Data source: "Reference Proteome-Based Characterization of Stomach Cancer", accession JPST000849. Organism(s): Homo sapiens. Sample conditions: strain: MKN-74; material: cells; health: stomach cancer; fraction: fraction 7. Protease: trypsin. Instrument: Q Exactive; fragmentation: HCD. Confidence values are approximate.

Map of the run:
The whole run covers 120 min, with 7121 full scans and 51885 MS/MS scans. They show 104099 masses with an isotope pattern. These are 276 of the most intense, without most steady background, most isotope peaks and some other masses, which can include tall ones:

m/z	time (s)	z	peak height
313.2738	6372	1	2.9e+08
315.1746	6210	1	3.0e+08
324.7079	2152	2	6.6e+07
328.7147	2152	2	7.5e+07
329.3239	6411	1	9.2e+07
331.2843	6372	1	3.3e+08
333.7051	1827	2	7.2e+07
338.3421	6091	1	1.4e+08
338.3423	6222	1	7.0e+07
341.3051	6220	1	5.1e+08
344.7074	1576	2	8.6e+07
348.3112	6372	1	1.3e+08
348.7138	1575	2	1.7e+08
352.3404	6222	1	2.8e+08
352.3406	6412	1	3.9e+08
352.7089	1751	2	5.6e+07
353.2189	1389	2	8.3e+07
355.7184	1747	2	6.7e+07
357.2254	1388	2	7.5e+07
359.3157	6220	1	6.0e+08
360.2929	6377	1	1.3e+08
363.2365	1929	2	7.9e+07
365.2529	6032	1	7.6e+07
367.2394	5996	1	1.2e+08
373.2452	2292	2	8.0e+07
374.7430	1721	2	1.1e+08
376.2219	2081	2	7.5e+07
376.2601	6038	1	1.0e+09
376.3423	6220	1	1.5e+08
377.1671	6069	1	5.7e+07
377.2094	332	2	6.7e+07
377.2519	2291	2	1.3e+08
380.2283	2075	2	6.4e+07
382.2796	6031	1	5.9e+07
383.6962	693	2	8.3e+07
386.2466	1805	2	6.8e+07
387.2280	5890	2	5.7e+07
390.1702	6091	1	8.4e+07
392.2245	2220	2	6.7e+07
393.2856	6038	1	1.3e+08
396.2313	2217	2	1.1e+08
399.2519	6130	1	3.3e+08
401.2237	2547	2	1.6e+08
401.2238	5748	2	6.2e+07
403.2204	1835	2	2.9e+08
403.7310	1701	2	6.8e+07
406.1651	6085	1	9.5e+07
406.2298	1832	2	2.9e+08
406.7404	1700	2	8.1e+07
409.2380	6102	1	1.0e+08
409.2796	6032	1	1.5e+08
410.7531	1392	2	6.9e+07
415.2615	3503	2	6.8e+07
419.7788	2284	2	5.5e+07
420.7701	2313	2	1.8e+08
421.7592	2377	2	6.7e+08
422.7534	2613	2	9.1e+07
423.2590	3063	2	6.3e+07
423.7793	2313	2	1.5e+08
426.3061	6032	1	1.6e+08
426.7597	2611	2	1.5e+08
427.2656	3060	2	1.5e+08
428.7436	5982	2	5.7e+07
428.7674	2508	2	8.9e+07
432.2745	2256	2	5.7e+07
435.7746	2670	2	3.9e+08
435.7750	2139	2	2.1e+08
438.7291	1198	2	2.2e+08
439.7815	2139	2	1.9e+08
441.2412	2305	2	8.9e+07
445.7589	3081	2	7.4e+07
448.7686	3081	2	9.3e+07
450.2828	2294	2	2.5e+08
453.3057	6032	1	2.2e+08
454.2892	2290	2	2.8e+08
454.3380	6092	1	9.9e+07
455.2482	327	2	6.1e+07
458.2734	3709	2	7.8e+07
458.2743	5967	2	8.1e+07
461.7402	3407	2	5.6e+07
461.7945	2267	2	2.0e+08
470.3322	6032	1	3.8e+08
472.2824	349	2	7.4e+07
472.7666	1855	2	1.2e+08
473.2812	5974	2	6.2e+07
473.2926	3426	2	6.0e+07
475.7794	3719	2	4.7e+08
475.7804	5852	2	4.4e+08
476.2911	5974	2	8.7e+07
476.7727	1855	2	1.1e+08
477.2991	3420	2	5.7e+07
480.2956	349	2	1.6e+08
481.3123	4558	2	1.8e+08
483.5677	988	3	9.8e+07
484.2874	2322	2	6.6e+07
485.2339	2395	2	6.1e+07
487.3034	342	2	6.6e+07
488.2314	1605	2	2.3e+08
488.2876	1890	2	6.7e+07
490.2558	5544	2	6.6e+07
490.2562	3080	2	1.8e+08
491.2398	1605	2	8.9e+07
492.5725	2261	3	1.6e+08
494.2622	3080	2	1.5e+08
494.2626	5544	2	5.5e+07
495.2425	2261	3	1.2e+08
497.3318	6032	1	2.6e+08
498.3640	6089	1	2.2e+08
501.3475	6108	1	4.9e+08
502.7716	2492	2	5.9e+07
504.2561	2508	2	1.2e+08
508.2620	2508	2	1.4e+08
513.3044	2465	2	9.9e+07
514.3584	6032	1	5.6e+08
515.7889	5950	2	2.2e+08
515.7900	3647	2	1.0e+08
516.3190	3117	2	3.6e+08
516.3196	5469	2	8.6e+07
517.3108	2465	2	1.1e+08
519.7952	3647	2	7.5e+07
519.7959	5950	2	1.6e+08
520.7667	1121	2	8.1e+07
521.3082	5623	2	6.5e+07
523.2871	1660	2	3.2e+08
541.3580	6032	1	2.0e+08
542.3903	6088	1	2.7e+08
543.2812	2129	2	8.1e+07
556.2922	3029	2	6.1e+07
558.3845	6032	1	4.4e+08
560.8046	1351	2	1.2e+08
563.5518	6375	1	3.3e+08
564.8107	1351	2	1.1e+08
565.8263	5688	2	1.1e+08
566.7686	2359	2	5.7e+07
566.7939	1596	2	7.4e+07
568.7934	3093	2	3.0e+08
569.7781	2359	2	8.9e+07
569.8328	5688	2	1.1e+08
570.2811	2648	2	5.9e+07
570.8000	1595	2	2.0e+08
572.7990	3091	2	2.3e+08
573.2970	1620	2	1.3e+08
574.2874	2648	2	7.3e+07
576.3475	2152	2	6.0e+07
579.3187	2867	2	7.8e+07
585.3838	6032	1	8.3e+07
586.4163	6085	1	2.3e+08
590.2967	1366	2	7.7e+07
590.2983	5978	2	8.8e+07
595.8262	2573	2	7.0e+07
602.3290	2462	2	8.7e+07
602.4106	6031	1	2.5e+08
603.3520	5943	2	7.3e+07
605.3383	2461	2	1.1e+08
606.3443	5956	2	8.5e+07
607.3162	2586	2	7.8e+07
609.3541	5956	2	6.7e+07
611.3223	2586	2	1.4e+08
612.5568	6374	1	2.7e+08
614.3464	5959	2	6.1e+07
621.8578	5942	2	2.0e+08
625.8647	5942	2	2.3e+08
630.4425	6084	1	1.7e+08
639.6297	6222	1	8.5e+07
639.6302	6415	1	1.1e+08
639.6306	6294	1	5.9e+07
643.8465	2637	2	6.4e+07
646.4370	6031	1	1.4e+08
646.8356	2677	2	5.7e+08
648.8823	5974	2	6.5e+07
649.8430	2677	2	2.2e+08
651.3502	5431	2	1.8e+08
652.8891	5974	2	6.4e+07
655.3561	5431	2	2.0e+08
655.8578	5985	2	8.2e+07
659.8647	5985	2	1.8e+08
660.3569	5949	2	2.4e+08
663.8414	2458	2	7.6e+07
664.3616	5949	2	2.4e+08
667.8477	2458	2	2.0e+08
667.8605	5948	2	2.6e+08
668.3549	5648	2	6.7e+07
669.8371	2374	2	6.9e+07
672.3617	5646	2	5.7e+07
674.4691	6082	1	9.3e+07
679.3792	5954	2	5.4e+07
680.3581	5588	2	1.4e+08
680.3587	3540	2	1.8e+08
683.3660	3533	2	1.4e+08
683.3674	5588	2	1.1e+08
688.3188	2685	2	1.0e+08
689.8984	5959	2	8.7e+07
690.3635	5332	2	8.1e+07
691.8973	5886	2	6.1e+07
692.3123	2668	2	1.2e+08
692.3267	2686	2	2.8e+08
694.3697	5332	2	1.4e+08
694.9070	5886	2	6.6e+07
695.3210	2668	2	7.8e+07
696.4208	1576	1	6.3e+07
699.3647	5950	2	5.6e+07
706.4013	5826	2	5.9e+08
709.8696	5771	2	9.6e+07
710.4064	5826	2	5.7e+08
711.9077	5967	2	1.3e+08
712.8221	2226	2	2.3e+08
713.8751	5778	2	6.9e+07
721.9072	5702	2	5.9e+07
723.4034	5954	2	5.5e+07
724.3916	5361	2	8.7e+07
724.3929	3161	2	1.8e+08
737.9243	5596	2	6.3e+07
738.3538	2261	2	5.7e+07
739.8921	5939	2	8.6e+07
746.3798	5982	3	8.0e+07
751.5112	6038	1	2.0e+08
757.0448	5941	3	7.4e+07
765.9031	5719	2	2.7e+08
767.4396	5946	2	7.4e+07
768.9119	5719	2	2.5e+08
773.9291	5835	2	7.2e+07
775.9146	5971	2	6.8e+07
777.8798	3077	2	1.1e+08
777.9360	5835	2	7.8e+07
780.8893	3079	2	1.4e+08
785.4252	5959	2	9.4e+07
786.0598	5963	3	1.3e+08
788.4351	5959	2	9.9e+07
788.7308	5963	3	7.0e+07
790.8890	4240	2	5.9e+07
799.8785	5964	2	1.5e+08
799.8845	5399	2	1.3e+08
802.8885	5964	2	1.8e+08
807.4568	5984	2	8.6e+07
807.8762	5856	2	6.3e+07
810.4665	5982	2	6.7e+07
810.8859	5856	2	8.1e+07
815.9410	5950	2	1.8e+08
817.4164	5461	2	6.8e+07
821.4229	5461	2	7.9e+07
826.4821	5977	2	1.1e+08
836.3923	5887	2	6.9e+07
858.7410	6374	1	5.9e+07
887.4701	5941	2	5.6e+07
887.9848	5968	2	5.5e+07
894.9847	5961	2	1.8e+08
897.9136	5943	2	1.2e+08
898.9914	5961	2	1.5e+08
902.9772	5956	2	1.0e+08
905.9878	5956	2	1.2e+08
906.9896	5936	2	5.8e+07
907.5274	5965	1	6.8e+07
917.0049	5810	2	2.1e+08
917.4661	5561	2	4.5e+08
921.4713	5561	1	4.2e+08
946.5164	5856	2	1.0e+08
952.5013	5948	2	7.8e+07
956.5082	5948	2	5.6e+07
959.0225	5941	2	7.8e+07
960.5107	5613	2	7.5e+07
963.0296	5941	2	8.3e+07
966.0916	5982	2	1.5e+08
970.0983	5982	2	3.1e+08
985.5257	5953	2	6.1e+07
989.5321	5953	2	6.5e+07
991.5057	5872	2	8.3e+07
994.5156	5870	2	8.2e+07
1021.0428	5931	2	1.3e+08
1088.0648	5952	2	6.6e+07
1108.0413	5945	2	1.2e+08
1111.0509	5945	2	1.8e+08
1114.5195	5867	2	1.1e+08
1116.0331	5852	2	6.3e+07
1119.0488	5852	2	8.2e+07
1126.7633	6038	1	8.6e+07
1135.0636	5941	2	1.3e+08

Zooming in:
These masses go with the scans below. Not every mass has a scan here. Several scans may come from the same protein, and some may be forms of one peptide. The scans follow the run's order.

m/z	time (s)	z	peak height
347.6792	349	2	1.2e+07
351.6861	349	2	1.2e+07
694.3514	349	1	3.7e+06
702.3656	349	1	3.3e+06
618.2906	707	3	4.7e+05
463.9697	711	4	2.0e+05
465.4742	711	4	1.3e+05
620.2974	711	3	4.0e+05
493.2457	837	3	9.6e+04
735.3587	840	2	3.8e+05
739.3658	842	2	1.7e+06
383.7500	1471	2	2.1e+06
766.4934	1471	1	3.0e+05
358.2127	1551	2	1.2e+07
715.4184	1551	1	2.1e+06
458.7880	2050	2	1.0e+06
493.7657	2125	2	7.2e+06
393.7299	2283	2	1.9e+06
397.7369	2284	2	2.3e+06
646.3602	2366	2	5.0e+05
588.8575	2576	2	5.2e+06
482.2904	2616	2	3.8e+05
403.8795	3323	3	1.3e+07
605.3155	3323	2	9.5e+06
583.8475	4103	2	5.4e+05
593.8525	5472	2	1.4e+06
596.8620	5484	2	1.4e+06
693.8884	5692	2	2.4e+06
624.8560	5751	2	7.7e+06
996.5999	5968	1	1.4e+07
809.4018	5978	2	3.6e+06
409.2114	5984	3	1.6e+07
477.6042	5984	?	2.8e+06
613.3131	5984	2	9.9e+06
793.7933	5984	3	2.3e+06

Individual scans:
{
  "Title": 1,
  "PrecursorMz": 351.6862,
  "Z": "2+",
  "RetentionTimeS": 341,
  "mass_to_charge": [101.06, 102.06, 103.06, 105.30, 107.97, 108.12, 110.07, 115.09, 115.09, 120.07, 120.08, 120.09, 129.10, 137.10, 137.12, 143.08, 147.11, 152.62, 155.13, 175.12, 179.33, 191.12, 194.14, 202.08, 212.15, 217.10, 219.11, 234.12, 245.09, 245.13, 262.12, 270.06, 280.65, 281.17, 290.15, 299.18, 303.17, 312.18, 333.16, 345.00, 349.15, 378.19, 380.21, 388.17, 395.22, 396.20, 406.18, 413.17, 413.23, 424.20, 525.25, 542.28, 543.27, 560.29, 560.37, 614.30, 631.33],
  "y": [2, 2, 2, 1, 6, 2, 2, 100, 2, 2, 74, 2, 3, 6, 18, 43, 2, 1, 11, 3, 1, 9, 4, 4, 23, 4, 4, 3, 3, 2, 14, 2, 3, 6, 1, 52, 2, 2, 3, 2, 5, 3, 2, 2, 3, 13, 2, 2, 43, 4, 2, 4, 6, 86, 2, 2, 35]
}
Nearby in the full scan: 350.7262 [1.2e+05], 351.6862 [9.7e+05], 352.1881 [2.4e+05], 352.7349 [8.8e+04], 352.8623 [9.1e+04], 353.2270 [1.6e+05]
Leading candidate: AAFNSGK[Label:13C(6)15N(2)]
Confidence in the match: 0.99
Ions assigned:
- a2, 115.09
- imm. F, 120.08
- y1-18, 137.12
- b2, 143.08
- y1, 155.13
- AF-28 internal, 191.12
- y2-18, 194.14
- NS internal, 202.08
- y2, 212.15
- AF internal, 219.11
- FN-28 internal, 234.12
- FN internal, 262.12
- y5(2+), 280.65
- y3-18, 281.17
- b3, 290.15
- y3, 299.18
- AFN internal, 333.16
- FNS internal, 349.15
- y4-18, 395.22
- y4-17, 396.20
- y4, 413.23
- y5-18, 542.28
- y5-17, 543.27
- y5, 560.29
- y6-17, 614.30
- y6, 631.33

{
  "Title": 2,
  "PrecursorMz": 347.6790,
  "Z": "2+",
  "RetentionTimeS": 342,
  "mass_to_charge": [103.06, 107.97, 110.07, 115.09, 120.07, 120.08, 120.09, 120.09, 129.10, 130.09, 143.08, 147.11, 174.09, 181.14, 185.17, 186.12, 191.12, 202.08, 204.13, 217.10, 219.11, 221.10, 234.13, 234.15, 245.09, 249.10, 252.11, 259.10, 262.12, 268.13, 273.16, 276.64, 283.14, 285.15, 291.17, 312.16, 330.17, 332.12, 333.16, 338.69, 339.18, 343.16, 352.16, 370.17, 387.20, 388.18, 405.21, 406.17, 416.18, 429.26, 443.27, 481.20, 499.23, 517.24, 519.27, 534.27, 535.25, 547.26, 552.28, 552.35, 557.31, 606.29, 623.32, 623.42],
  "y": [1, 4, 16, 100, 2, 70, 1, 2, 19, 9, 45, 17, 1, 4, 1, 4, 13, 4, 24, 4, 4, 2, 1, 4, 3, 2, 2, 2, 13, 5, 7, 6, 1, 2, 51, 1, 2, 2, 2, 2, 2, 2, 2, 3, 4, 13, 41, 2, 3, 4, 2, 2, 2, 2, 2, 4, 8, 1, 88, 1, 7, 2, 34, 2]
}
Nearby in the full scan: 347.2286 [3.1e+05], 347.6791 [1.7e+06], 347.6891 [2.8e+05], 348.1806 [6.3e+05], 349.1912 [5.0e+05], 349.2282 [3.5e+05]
Against scan 1, the neutral mass is about 8.01 Da lighter. Shared peaks include that scan's b2. Moved by the same mass: that scan's y1 to 147.11, y2 to 204.13, y3 to 291.17, y4 to 405.21, y5 to 552.28.
Leading candidate: AAFNSGK
Confidence in the match: 0.99
Ions assigned:
- a2, 115.09
- imm. F, 120.08
- y1-18, 129.10
- y1-17, 130.09
- b2, 143.08
- y1, 147.11
- NS-28 internal, 174.09
- y2-18, 186.12
- AF-28 internal, 191.12
- NS internal, 202.08
- y2, 204.13
- AF internal, 219.11
- FN-28 internal, 234.13
- NSG internal, 259.10
- FN internal, 262.12
- y5-17(2+), 268.13
- y3-18, 273.16
- y5(2+), 276.64
- y3, 291.17
- y6(2+), 312.16
- AFN internal, 333.16
- y4-18, 387.20
- y4-17, 388.18
- y4, 405.21
- y5-18, 534.27
- y5-17, 535.25
- y5, 552.28
- y6-17, 606.29
- y6, 623.32

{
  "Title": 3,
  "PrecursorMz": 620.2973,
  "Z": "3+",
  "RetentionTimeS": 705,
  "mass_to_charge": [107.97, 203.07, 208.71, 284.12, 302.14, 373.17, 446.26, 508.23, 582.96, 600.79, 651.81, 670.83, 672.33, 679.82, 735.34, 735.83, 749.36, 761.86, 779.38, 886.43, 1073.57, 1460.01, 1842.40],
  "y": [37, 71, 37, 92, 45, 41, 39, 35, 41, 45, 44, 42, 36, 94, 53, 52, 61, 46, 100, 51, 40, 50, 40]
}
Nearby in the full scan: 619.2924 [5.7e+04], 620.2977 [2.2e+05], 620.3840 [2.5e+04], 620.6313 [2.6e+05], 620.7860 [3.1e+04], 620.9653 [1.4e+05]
Leading candidate: DSVAQGTTNVHSSEHAGR[Label:13C(6)]
Confidence in the match: 0.90
Ions assigned:
- b2, 203.07
- b3-18, 284.12
- b3, 302.14
- b4, 373.17
- y4, 446.26
- y11(2+), 600.79
- y13-18(2+), 670.83
- y13(2+), 679.82
- y14-17(2+), 735.34
- y7, 749.36
- y15(2+), 779.38
- y8, 886.43

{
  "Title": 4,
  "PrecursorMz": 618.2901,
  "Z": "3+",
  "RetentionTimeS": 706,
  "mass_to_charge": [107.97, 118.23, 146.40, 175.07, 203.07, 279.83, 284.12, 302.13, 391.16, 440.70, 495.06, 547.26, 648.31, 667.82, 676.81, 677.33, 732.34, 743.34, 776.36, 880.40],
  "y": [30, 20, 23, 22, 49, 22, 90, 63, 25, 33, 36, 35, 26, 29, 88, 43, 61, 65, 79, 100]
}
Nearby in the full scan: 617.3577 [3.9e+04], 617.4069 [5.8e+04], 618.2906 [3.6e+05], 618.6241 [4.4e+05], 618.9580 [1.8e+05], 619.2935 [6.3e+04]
Against scan 3, the neutral mass is about 6.02 Da lighter. Shared peaks include scan 3's b2 and b3. Shifted by that mass, divided by the ion's charge: that scan's y7 to 743.34, y8 to 880.40, y13(2+) to 676.81, y15(2+) to 776.36.
Leading candidate: DSVAQGTTNVHSSEHAGR
Confidence in the match: 0.90
Ions assigned:
- a2, 175.07
- b2, 203.07
- b3-18, 284.12
- b3, 302.13
- y8(2+), 440.70
- y10(2+), 547.26
- y12(2+), 648.31
- y13-18(2+), 667.82
- y13(2+), 676.81
- y14-17(2+), 732.34
- y7, 743.34
- y15(2+), 776.36
- y8, 880.40

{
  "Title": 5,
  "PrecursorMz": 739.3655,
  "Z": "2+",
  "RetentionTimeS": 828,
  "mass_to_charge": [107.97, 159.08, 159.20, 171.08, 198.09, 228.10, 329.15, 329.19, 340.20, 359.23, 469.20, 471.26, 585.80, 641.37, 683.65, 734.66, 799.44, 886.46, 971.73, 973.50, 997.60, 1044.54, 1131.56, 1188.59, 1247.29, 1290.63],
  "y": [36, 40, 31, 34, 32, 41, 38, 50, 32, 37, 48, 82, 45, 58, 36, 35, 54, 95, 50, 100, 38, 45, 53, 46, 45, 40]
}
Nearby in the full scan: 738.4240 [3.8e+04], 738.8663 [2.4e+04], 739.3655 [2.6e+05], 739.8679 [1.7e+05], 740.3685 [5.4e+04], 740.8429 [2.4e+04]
Leading candidate: TSTGSASSSAAVAASSK[Label:13C(6)15N(2)]
Confidence in the match: 0.99
Ions assigned:
- TG internal, 159.08
- b2-18, 171.08
- b4-18, 329.15
- y3, 329.19
- y5, 471.26
- y14-18(2+), 585.80
- y7, 641.37
- y9, 799.44
- y10, 886.46
- y11, 973.50
- y12, 1044.54
- y13, 1131.56
- y14, 1188.59

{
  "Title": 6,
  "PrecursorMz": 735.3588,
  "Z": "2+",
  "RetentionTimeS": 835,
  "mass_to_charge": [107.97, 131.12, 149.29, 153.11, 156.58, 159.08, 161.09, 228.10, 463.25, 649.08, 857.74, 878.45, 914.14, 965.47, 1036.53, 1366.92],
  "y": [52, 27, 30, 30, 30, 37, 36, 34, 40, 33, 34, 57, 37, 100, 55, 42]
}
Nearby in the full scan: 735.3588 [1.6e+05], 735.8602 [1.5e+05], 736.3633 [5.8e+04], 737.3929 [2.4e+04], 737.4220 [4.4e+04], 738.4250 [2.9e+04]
Compared with scan 5, the neutral mass is about 8.01 Da lighter. Moved by the same mass: that scan's y5 to 463.25, y10 to 878.45, y11 to 965.47, y12 to 1036.53.
Leading candidate: TSTGSASSSAAVAASSK
Confidence in the match: 0.90
Ions assigned:
- TG internal, 159.08
- a2, 161.09
- y5, 463.25
- y10, 878.45
- y11, 965.47
- y12, 1036.53

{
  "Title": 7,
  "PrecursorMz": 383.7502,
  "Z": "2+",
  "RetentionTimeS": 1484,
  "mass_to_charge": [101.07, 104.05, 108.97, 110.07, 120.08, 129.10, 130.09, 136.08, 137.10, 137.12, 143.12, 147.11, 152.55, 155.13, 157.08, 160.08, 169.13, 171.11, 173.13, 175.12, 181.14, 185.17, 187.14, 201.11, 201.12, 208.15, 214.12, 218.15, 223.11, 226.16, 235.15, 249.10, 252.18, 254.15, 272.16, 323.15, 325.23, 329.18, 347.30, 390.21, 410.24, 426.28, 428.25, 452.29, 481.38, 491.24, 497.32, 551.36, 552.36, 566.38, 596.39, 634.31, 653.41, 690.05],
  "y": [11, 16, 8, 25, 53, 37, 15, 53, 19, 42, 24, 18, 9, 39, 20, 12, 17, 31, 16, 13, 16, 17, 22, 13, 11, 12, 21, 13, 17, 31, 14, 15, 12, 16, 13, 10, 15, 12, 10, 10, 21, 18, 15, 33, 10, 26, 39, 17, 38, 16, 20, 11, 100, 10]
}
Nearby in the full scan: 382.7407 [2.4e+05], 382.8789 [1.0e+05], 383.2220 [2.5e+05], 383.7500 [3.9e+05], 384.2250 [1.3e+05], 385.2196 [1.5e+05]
Leading candidate: LGVATVAK[Label:13C(6)15N(2)]
Confidence in the match: 0.99
Ions assigned:
- y1-18, 137.12
- a2, 143.12
- y1, 155.13
- b2, 171.11
- y2-18, 208.15
- y2, 226.16
- VAT-18 internal, 254.15
- VAT internal, 272.16
- y3, 325.23
- GVAT internal, 329.18
- y4, 426.28
- y5, 497.32
- y6, 596.39
- y7, 653.41

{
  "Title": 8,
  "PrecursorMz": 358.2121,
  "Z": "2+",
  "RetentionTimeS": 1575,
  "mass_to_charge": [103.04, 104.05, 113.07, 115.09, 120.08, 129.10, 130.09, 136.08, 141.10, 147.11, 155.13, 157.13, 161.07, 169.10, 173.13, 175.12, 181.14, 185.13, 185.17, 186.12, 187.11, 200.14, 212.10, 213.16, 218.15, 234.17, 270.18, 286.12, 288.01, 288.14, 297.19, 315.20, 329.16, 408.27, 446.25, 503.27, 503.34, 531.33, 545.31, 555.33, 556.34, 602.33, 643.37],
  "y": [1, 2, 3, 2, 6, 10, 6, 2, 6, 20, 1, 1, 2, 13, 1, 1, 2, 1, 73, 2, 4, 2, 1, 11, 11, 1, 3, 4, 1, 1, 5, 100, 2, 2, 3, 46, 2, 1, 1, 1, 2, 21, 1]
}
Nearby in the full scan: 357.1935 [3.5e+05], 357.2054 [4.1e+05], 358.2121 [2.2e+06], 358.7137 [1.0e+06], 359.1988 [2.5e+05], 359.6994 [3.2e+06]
Leading candidate: LVGMPAK
Confidence in the match: 0.99
Ions assigned:
- imm. M, 104.05
- y1-18, 129.10
- y1-17, 130.09
- PA-28 internal, 141.10
- y1, 147.11
- PA internal, 169.10
- a2, 185.17
- y2-18, 200.14
- b2, 213.16
- y2, 218.15
- b3, 270.18
- GMP internal, 286.12
- VGM internal, 288.14
- y3-18, 297.19
- y3, 315.20
- y4, 446.25
- y5, 503.27
- y6, 602.33

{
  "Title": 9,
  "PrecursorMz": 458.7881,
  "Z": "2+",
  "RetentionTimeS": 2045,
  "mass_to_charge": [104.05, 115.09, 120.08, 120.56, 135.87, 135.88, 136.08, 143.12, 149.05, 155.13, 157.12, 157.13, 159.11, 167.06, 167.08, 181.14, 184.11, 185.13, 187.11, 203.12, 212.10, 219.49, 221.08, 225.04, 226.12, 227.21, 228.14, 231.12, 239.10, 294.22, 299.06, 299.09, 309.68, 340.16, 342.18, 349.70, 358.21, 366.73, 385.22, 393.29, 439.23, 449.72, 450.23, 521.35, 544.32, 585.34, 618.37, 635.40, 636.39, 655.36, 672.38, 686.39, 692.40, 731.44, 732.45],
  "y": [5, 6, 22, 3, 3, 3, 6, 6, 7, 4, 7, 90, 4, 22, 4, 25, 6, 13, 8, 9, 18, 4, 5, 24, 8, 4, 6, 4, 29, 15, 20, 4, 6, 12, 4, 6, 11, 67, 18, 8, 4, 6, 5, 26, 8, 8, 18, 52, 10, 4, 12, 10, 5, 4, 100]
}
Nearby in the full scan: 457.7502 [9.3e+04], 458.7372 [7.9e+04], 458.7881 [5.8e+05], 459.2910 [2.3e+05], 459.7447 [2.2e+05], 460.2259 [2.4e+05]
Leading candidate: AIPNQVIR[Label:13C(6)]
Confidence in the match: 0.99
Ions assigned:
- a2, 157.13
- y1, 181.14
- PN-28 internal, 184.11
- b2, 185.13
- PN internal, 212.10
- QV internal, 228.14
- y2, 294.22
- y5-17(2+), 309.68
- PNQ internal, 340.16
- NQV internal, 342.18
- y6-17(2+), 358.21
- y6(2+), 366.73
- y3, 393.29
- PNQV internal, 439.23
- y4, 521.35
- y5-17, 618.37
- y5, 635.40
- y6, 732.45

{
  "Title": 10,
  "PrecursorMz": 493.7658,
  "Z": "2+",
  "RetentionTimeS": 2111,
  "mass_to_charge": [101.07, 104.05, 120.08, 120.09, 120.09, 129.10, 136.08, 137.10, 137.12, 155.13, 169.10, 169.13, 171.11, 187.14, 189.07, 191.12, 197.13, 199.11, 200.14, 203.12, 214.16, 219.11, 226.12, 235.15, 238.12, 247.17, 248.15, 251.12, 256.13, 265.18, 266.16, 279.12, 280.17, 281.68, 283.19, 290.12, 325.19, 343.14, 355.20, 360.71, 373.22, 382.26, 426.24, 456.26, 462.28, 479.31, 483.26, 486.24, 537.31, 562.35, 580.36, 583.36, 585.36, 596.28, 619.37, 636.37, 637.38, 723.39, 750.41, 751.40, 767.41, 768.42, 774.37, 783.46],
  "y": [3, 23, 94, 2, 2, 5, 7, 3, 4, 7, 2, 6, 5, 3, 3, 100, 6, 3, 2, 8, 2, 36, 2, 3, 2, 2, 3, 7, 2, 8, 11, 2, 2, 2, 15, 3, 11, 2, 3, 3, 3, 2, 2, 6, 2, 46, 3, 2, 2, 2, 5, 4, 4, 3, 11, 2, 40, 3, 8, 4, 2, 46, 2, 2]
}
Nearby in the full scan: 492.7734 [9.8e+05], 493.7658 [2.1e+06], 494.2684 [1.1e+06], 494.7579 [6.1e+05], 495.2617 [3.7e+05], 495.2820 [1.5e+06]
Leading candidate: AFMGTPVQK[Label:13C(6)15N(2)]
Confidence in the match: 0.99
Ions assigned:
- imm. Q, 101.07
- imm. M, 104.05
- imm. F, 120.08
- y1-18, 137.12
- y1, 155.13
- PV-28 internal, 169.13
- TP-28 internal, 171.11
- MG internal, 189.07
- a2, 191.12
- PV internal, 197.13
- TP internal, 199.11
- b2, 219.11
- GTP-18 internal, 238.12
- FM-28 internal, 251.12
- GTP internal, 256.13
- y2-18, 265.18
- y2-17, 266.16
- FM internal, 279.12
- y5-18(2+), 281.68
- y2, 283.19
- MGT internal, 290.12
- PVQ internal, 325.19
- GTPV internal, 355.20
- y3, 382.26
- y4-17, 462.28
- y4, 479.31
- y5-18, 562.35
- y5, 580.36
- y6-18, 619.37
- y6, 637.38
- y7-18, 750.41
- y7-17, 751.40
- y7, 768.42

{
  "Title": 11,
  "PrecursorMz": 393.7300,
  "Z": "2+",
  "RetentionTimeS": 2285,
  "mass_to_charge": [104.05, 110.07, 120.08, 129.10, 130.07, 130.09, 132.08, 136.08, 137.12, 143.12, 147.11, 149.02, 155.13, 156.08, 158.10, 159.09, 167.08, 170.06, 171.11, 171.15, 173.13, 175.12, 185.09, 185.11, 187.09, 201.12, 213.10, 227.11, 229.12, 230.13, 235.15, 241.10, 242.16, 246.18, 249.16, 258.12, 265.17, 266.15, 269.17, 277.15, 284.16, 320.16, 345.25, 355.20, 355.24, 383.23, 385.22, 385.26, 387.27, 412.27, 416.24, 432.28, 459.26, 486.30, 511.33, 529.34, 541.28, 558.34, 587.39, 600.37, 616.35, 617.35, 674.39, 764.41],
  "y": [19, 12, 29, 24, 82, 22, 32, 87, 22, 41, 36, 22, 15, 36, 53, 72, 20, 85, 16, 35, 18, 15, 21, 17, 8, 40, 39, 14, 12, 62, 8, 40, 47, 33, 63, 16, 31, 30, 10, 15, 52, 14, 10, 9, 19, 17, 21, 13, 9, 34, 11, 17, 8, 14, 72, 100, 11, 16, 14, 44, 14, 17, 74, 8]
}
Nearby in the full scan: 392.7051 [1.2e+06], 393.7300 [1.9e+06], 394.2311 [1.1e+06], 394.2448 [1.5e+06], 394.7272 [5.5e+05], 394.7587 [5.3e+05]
Leading candidate: WAPSVVK
Confidence in the match: 0.99
Ions assigned:
- y1-18, 129.10
- y1-17, 130.09
- y1, 147.11
- imm. W, 159.09
- a2, 230.13
- y2, 246.18
- b2, 258.12
- y5(2+), 265.17
- PSV-18 internal, 266.15
- PSV internal, 284.16
- y3, 345.25
- APSV internal, 355.20
- PSVV internal, 383.23
- precursor-17(2+), 385.22
- y4, 432.28
- y5, 529.34
- b5, 541.28
- y6, 600.37

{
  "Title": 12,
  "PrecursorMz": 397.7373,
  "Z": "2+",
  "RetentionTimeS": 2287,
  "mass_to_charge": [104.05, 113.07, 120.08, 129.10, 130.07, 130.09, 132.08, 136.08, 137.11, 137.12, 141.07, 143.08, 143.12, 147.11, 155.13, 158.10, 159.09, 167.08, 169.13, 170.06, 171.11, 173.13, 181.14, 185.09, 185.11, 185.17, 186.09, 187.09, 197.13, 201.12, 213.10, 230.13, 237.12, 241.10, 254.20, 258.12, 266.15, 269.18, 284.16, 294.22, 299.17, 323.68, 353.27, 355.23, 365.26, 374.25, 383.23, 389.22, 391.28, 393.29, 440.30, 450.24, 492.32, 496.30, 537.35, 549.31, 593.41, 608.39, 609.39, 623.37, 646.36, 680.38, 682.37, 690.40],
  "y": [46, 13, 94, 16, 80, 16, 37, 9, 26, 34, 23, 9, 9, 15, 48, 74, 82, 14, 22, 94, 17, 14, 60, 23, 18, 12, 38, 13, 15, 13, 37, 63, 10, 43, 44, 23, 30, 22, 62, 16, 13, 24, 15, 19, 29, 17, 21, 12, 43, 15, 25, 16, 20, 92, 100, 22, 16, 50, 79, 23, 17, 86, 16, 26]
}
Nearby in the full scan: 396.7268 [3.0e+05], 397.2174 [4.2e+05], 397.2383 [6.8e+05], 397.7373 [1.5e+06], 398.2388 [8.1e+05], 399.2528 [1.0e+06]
Relative to scan 11, this peptide measures about 8.01 Da heavier. Recurring here: that scan's b2. Moved by the same mass: that scan's y1 to 155.13, y2 to 254.20, y3 to 353.27, y4 to 440.30, y5 to 537.35.
Leading candidate: WAPSVVK[Label:13C(6)15N(2)]
Confidence in the match: 0.99
Ions assigned:
- y1-18, 137.12
- y1, 155.13
- imm. W, 159.09
- a2, 230.13
- y2, 254.20
- b2, 258.12
- PSV-18 internal, 266.15
- y5(2+), 269.18
- PSV internal, 284.16
- y3, 353.27
- PSVV internal, 383.23
- precursor-17(2+), 389.22
- y4, 440.30
- y5, 537.35
- y6, 608.39

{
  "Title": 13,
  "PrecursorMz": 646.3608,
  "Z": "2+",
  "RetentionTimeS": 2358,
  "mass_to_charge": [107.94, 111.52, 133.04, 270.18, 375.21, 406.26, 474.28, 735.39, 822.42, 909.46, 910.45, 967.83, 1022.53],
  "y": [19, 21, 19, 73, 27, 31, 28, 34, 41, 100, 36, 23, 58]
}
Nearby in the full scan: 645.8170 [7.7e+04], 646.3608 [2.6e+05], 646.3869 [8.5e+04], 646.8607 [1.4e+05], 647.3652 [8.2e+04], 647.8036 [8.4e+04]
Leading candidate: LGVLSSSQNGPPK[Label:13C(6)15N(2)]
Confidence in the match: 0.90
Ions assigned:
- b3, 270.18
- y4, 406.26
- y7, 735.39
- y8, 822.42
- y9, 909.46
- y10, 1022.53

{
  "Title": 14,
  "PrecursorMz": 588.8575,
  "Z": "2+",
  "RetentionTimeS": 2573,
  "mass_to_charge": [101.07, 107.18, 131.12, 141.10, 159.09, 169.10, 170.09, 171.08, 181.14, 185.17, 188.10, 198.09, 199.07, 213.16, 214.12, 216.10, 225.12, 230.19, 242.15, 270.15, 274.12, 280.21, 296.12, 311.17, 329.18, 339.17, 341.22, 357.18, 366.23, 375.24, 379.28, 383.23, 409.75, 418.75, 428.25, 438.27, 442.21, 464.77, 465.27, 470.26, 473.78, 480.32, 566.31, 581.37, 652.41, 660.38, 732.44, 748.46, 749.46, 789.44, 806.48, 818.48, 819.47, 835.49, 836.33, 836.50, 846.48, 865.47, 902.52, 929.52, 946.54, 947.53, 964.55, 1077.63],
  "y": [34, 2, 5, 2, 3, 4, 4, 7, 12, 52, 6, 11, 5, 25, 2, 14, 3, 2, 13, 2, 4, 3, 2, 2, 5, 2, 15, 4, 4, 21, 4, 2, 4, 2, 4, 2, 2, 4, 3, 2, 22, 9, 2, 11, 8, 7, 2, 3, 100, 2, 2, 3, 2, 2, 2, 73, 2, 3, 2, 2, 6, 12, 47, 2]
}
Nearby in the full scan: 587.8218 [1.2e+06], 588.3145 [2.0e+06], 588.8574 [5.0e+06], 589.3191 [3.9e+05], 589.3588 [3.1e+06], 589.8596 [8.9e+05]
Leading candidate: VLQSPATTVVR[Label:13C(6)]
Confidence in the match: 0.99
Ions assigned:
- imm. Q, 101.07
- PA-28 internal, 141.10
- PA internal, 169.10
- y1, 181.14
- a2, 185.17
- QS-28 internal, 188.10
- QS-18 internal, 198.09
- b2, 213.16
- QS internal, 216.10
- LQ internal, 242.15
- PAT internal, 270.15
- y2, 280.21
- LQS-18 internal, 311.17
- LQS internal, 329.18
- b3, 341.22
- SPAT internal, 357.18
- y7-18(2+), 366.23
- y7(2+), 375.24
- y3, 379.28
- y8-18(2+), 409.75
- y8(2+), 418.75
- b4, 428.25
- PATTV internal, 470.26
- y9-18(2+), 473.78
- y4, 480.32
- y5, 581.37
- y6, 652.41
- y7-17, 732.44
- y7, 749.46
- y8-18, 818.48
- y8-17, 819.47
- y8, 836.50
- y9-18, 946.54
- y9-17, 947.53
- y9, 964.55
- y10, 1077.63

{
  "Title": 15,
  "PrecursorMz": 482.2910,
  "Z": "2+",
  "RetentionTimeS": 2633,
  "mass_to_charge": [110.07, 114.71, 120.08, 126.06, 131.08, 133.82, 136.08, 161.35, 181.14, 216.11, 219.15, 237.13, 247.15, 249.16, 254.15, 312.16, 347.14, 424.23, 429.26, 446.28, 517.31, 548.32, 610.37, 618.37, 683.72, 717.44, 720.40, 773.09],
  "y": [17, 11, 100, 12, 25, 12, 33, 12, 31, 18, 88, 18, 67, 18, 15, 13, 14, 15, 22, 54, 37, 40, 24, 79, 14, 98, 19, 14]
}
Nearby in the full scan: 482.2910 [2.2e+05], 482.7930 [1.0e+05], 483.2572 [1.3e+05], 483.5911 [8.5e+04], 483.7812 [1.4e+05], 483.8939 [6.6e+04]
Leading candidate: FVVTAPPAR[Label:13C(6)]
Confidence in the match: 0.99
Ions assigned:
- imm. F, 120.08
- y1, 181.14
- a2, 219.15
- b2, 247.15
- y4, 446.28
- y5, 517.31
- y6, 618.37
- y7, 717.44

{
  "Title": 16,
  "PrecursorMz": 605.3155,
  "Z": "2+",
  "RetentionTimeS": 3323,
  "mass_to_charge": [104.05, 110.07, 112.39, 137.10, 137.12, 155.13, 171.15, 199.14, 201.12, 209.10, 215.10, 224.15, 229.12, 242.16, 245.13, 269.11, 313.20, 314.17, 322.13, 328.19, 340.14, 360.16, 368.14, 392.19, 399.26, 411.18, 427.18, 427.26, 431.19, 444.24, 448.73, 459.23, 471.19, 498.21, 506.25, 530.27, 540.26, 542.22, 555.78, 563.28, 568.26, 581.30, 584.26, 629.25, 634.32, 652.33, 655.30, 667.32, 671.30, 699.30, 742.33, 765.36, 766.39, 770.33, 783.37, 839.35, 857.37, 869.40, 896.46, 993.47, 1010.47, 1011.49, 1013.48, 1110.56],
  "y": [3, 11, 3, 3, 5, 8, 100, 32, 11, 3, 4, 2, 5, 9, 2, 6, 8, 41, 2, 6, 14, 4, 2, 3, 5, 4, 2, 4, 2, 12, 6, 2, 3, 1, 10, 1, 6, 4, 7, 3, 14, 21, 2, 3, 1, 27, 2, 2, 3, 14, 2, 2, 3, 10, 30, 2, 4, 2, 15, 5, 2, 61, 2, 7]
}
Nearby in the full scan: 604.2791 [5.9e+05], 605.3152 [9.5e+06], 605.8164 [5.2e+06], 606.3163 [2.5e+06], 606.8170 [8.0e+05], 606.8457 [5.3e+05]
Leading candidate: VVDLMAHMASK[Label:13C(6)15N(2)]
Confidence in the match: 0.99
Ions assigned:
- imm. M, 104.05
- imm. H, 110.07
- y1-18, 137.12
- y1, 155.13
- a2, 171.15
- b2, 199.14
- DL-28 internal, 201.12
- AH internal, 209.10
- VD internal, 215.10
- y2-18, 224.15
- DL internal, 229.12
- y2, 242.16
- LM internal, 245.13
- HM internal, 269.11
- y3, 313.20
- b3, 314.17
- VDL internal, 328.19
- MAH internal, 340.14
- DLM internal, 360.16
- y7(2+), 392.19
- a4, 399.26
- AHMA internal, 411.18
- HMAS internal, 427.18
- b4, 427.26
- DLMA internal, 431.19
- y4, 444.24
- y8(2+), 448.73
- VDLM internal, 459.23
- MAHM internal, 471.19
- y9(2+), 506.25
- y10(2+), 555.78
- y5-18, 563.28
- y5, 581.30
- y6-18, 634.32
- y6, 652.33
- b7, 766.39
- y7, 783.37
- y8, 896.46
- y9-18, 993.47
- y9, 1011.49
- y10, 1110.56

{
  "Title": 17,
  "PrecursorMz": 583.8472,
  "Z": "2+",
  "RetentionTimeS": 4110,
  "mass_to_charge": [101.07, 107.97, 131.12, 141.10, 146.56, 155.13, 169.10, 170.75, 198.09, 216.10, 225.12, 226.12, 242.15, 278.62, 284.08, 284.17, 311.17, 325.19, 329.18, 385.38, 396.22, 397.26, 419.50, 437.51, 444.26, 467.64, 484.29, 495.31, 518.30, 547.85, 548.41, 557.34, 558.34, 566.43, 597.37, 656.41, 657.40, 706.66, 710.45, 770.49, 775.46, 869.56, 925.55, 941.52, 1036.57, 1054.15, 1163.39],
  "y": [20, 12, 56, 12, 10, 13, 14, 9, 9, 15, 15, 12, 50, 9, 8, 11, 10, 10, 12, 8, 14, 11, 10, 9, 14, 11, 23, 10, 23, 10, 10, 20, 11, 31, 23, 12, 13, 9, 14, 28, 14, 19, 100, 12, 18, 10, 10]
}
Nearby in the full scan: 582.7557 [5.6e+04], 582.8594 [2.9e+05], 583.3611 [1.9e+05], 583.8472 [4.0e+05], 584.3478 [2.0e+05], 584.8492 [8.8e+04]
Leading candidate: LQSQLLSLEK[Label:13C(6)15N(2)]
Confidence in the match: 0.60
Lower-ranked matches: LQSQLLSIEK[Label:13C(6)15N(2)] - 0.35
The sequence fits with Ile and with Leu.
Ions assigned, assuming the first:
- imm. Q, 101.07
- y1, 155.13
- b2-17, 225.12
- b2, 242.15
- y2, 284.17
- b3-18, 311.17
- b3, 329.18
- y3, 397.26
- y4, 484.29
- y9-18(2+), 518.30
- y5, 597.37
- y6, 710.45
- y8, 925.55
- y9-17, 1036.57

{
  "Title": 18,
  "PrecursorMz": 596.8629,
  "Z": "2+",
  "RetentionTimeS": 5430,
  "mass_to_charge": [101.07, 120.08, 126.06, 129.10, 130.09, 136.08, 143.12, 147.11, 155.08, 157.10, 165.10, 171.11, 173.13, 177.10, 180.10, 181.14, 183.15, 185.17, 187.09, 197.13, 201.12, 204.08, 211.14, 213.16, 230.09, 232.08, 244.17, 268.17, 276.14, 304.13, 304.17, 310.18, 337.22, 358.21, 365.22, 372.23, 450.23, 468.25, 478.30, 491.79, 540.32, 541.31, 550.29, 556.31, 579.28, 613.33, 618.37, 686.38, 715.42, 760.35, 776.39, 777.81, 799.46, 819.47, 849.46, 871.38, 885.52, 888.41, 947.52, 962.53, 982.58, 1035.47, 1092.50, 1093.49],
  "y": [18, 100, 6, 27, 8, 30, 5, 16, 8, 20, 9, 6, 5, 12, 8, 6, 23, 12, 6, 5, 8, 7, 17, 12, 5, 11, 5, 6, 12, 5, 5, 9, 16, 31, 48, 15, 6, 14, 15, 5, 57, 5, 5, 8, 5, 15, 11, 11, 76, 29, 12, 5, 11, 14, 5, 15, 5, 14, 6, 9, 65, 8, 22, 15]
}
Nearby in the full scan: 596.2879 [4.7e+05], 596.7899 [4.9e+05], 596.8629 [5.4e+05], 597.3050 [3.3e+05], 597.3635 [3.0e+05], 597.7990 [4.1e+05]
Leading candidate: IPPGIPPGVPSR[Label:13C(6)]
Confidence in the match: 0.99
Ions assigned:
- y1, 181.14
- a2, 183.15
- b2, 211.14
- PGI internal, 268.17
- a4, 337.22
- y7(2+), 358.21
- b4, 365.22
- b5, 478.30
- y10(2+), 491.79
- y11(2+), 540.32
- y6, 618.37
- y7, 715.42
- y9, 885.52
- y10, 982.58

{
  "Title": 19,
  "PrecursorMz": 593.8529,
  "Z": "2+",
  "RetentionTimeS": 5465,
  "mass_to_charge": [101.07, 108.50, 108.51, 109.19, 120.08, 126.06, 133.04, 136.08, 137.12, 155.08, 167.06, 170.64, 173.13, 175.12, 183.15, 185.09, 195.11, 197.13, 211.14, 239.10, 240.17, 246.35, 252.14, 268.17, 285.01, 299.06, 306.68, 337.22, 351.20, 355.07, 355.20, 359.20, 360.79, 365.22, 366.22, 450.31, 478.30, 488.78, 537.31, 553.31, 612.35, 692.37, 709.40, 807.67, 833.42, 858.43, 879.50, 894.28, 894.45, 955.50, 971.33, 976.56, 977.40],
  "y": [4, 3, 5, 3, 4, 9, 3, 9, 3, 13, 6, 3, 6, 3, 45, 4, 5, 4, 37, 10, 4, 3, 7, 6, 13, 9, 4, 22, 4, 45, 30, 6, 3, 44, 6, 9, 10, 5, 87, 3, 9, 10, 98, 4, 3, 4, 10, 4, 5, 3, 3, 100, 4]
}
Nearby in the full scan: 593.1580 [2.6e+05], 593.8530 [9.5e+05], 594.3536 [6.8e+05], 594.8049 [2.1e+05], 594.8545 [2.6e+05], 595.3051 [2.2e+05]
Against scan 18, this peptide measures about 6.02 Da lighter. Shared peaks include scan 18's b2, b4 and b5. Moved by the same mass, divided by the ion's charge: scan 18's y1 to 175.12, y6 to 612.35, y7 to 709.40, y7(2+) to 355.20, y9 to 879.50.
Leading candidate: IPPGIPPGVPSR
Confidence in the match: 0.99
Ions assigned:
- PG internal, 155.08
- y1, 175.12
- a2, 183.15
- PS internal, 185.09
- PP internal, 195.11
- VP internal, 197.13
- b2, 211.14
- PPG internal, 252.14
- PGI internal, 268.17
- y6(2+), 306.68
- a4, 337.22
- PPGV internal, 351.20
- y7(2+), 355.20
- y3, 359.20
- b4, 365.22
- a5, 450.31
- b5, 478.30
- y10(2+), 488.78
- y11(2+), 537.31
- y6, 612.35
- y7-17, 692.37
- y7, 709.40
- y9, 879.50
- y10, 976.56

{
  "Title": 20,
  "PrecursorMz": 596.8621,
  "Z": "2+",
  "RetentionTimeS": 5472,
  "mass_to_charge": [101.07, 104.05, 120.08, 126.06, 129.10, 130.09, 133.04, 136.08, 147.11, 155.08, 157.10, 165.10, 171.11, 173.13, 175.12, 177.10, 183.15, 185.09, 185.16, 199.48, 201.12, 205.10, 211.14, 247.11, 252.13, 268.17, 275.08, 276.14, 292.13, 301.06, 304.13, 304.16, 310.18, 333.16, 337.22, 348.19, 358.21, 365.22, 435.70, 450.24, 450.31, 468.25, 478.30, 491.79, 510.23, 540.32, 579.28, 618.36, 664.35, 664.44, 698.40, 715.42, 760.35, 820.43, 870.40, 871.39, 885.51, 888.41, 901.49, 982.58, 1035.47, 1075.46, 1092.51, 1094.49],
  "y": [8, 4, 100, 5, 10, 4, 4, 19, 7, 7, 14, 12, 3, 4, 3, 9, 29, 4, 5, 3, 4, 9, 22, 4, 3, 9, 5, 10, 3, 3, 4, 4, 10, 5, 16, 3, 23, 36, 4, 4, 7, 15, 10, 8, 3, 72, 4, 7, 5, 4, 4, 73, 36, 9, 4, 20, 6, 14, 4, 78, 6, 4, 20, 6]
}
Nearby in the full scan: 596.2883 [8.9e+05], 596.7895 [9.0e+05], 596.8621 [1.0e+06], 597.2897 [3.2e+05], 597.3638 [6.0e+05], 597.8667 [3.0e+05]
Same precursor as scan 18. Recurring here: that scan's b4, b5, y6, y7, y7(2+), y10, y10(2+) and y11(2+).
Leading candidate: IPPGIPPGVPSR[Label:13C(6)]
Confidence in the match: 0.99
Ions assigned:
- GV-28 internal, 129.10
- PG internal, 155.08
- GV internal, 157.10
- GI internal, 171.11
- a2, 183.15
- PS internal, 185.09
- b2, 211.14
- PPG internal, 252.13
- PGI internal, 268.17
- a4, 337.22
- y7(2+), 358.21
- b4, 365.22
- a5, 450.31
- b5, 478.30
- y10(2+), 491.79
- y11(2+), 540.32
- y6, 618.36
- y7-17, 698.40
- y7, 715.42
- y10, 982.58

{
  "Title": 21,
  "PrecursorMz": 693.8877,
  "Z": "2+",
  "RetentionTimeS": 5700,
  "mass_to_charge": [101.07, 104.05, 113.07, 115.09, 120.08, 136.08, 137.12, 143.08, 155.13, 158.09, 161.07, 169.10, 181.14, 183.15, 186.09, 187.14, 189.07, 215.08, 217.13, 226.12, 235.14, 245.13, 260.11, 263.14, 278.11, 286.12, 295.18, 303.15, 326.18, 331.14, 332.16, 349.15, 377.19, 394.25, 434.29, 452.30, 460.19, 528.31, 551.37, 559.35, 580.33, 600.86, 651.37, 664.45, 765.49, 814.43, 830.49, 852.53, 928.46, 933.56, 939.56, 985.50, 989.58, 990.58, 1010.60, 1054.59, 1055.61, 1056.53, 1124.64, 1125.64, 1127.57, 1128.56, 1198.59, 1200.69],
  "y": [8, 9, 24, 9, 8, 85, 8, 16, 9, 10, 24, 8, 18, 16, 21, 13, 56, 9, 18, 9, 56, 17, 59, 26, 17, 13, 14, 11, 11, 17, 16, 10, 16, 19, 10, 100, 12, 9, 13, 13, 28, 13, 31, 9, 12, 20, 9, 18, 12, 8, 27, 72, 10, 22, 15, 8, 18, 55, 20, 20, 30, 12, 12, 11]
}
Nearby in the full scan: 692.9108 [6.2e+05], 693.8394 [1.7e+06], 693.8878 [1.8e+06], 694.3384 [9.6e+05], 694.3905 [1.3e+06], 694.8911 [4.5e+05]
Leading candidate: VYNASSTIVPSLK[Label:13C(6)15N(2)]
Confidence in the match: 0.99
Ions assigned:
- imm. Y, 136.08
- y1-18, 137.12
- y1, 155.13
- a2, 235.14
- b2-18, 245.13
- b2, 263.14
- YNA internal, 349.15
- b3, 377.19
- y4-18, 434.29
- y4, 452.30
- y5, 551.37
- y6, 664.45
- y8, 852.53
- y9, 939.56
- y10, 1010.60
- y11, 1124.64
- y11 13C, 1125.64

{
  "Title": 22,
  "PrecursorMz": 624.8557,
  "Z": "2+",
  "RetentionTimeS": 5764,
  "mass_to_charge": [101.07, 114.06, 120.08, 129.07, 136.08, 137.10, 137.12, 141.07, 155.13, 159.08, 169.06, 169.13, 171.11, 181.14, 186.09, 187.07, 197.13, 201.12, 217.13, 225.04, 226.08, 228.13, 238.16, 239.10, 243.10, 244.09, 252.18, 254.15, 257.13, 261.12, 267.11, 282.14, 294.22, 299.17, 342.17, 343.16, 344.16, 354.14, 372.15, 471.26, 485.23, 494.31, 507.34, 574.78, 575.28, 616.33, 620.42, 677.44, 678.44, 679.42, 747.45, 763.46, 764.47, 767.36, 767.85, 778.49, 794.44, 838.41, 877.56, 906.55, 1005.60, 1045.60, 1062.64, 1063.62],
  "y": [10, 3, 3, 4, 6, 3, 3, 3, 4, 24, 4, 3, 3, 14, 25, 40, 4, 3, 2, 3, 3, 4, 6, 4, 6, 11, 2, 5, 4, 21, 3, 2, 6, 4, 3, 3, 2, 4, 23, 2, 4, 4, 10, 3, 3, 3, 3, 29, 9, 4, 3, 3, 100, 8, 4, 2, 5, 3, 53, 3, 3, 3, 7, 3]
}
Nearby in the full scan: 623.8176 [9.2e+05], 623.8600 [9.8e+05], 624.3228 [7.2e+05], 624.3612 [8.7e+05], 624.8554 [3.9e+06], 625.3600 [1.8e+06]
Leading candidate: DAGQISGLNVLR[Label:13C(6)]
Confidence in the match: 0.99
Ions assigned:
- imm. Q, 101.07
- AG internal, 129.07
- a2, 159.08
- b2-18, 169.06
- GL internal, 171.11
- y1, 181.14
- GQ internal, 186.09
- b2, 187.07
- IS internal, 201.12
- b3-18, 226.08
- LN internal, 228.13
- b3, 244.09
- AGQ internal, 257.13
- y2, 294.22
- GQI internal, 299.17
- a4, 344.16
- b4-18, 354.14
- b4, 372.15
- b5, 485.23
- y9-18(2+), 494.31
- y4, 507.34
- y5, 620.42
- y6, 677.44
- y7-17, 747.45
- y7, 764.47
- b9-18, 838.41
- y8, 877.56
- y10, 1062.64

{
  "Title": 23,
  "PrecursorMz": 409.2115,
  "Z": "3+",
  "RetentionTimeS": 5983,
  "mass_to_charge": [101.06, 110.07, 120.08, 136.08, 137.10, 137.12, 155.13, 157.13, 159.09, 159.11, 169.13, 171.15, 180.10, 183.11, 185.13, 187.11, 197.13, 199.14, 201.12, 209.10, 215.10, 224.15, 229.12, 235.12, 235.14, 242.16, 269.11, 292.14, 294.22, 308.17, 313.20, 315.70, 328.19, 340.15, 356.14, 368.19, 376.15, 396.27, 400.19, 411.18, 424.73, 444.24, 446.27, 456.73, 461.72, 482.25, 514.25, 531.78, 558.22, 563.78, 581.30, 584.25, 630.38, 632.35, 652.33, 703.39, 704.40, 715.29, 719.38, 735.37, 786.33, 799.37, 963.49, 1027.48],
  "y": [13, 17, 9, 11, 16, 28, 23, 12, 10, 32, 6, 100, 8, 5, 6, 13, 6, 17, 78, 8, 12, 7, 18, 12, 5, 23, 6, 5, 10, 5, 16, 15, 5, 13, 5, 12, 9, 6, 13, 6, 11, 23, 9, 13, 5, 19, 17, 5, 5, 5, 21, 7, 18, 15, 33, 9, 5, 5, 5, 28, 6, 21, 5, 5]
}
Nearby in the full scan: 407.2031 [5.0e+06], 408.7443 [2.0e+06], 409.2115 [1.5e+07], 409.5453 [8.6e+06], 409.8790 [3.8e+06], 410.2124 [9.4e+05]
Relative to scan 16, the neutral mass is about 16.00 Da heavier. Shared peaks include scan 16's b2, y1, y2, y3, y4, y5 and y6. Moved by the same mass, divided by the ion's charge: scan 16's y7 to 799.37, y7(2+) to 400.19, y8(2+) to 456.73, y9 to 1027.48, y9(2+) to 514.25.
Leading candidate: VVDLM[Oxidation]AHMASK[Label:13C(6)15N(2)]
Confidence in the match: 0.99
Ions assigned:
- imm. H, 110.07
- y1-18, 137.12
- y1, 155.13
- a2, 171.15
- b2, 199.14
- y2-18, 224.15
- y2, 242.16
- y3, 313.20
- VDL internal, 328.19
- AHM internal, 340.15
- M[Oxidation]AH internal, 356.14
- y7-64(2+), 368.19
- DLM[Oxidation] internal, 376.15
- y7(2+), 400.19
- AHMA internal, 411.18
- y8-64(2+), 424.73
- y4, 444.24
- y8(2+), 456.73
- y9-64(2+), 482.25
- y9(2+), 514.25
- y10-64(2+), 531.78
- y10(2+), 563.78
- y5, 581.30
- y6, 652.33
- y7-64, 735.37
- y7, 799.37
- y9-64, 963.49
- y9, 1027.48

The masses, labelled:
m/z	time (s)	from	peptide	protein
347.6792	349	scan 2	AAFNSGK	GAPDH
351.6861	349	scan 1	AAFNSGK[Label:13C(6)15N(2)]	GAPDH
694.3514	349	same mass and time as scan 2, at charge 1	AAFNSGK	GAPDH
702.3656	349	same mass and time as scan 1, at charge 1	AAFNSGK[Label:13C(6)15N(2)]	GAPDH
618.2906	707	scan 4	DSVAQGTTNVHSSEHAGR	MKI67
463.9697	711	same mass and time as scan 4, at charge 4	DSVAQGTTNVHSSEHAGR	MKI67
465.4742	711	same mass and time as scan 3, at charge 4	DSVAQGTTNVHSSEHAGR[Label:13C(6)]	MKI67
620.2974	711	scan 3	DSVAQGTTNVHSSEHAGR[Label:13C(6)]	MKI67
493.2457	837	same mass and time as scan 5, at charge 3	TSTGSASSSAAVAASSK[Label:13C(6)15N(2)]	CLIP2
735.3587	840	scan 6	TSTGSASSSAAVAASSK	CLIP2
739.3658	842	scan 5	TSTGSASSSAAVAASSK[Label:13C(6)15N(2)]	CLIP2
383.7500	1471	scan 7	LGVATVAK[Label:13C(6)15N(2)]	PXN
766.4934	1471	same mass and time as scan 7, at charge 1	LGVATVAK[Label:13C(6)15N(2)]	PXN
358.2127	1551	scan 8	LVGMPAK	HSPA9
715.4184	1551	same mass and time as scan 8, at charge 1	LVGMPAK	HSPA9
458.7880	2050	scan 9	AIPNQVIR[Label:13C(6)]	a variant or close relative of DNM2
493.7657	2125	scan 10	AFMGTPVQK[Label:13C(6)15N(2)]	MKI67
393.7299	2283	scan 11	WAPSVVK	SMARCA4 (or a close relative)
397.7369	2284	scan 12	WAPSVVK[Label:13C(6)15N(2)]	SMARCA4 (or a close relative)
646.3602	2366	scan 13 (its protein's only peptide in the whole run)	LGVLSSSQNGPPK[Label:13C(6)15N(2)]	PHC3 (rests on one peptide)
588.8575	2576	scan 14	VLQSPATTVVR[Label:13C(6)]	PNPT1
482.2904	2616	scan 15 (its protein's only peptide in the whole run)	FVVTAPPAR[Label:13C(6)]	CGGBP1 (rests on one peptide)
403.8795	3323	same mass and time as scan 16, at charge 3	VVDLMAHMASK[Label:13C(6)15N(2)]	GAPDH
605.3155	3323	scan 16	VVDLMAHMASK[Label:13C(6)15N(2)]	GAPDH
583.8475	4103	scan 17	LQSQLLSLEK[Label:13C(6)15N(2)] (I or L uncertain)	DNM2 (or a close relative)
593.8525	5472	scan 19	IPPGIPPGVPSR	DNM2
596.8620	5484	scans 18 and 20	IPPGIPPGVPSR[Label:13C(6)]	DNM2
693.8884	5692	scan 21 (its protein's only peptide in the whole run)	VYNASSTIVPSLK[Label:13C(6)15N(2)]	AAAS (rests on one peptide)
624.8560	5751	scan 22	DAGQISGLNVLR[Label:13C(6)]	HSPA9
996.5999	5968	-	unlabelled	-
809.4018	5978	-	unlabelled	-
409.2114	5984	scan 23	VVDLM[Oxidation]AHMASK[Label:13C(6)15N(2)]	GAPDH
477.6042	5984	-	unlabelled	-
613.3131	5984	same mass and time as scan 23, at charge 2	VVDLM[Oxidation]AHMASK[Label:13C(6)15N(2)]	GAPDH
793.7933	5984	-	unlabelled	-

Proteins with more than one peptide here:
- Scans 1, 2, 16 and 23: 2 peptides of Glyceraldehyde-3-phosphate dehydrogenase (GAPDH, P04406). These scans cover residues 21-27 and 324-334 of its 335 residues.
- Scans 3, 4 and 10: 2 peptides of Proliferation marker protein Ki-67 (MKI67, P46013). These scans cover residues 173-190 and 1189-1197 of its 3256 residues.
- Scans 8 and 22: 2 peptides of Stress-70 protein, mitochondrial (HSPA9, P38646). These scans cover residues 100-106 and 207-218 of its 679 residues.
- Scans 9, 17, 18, 19 and 20: 3 peptides of Dynamin-2 (DNM2, P50570) or of its close relatives.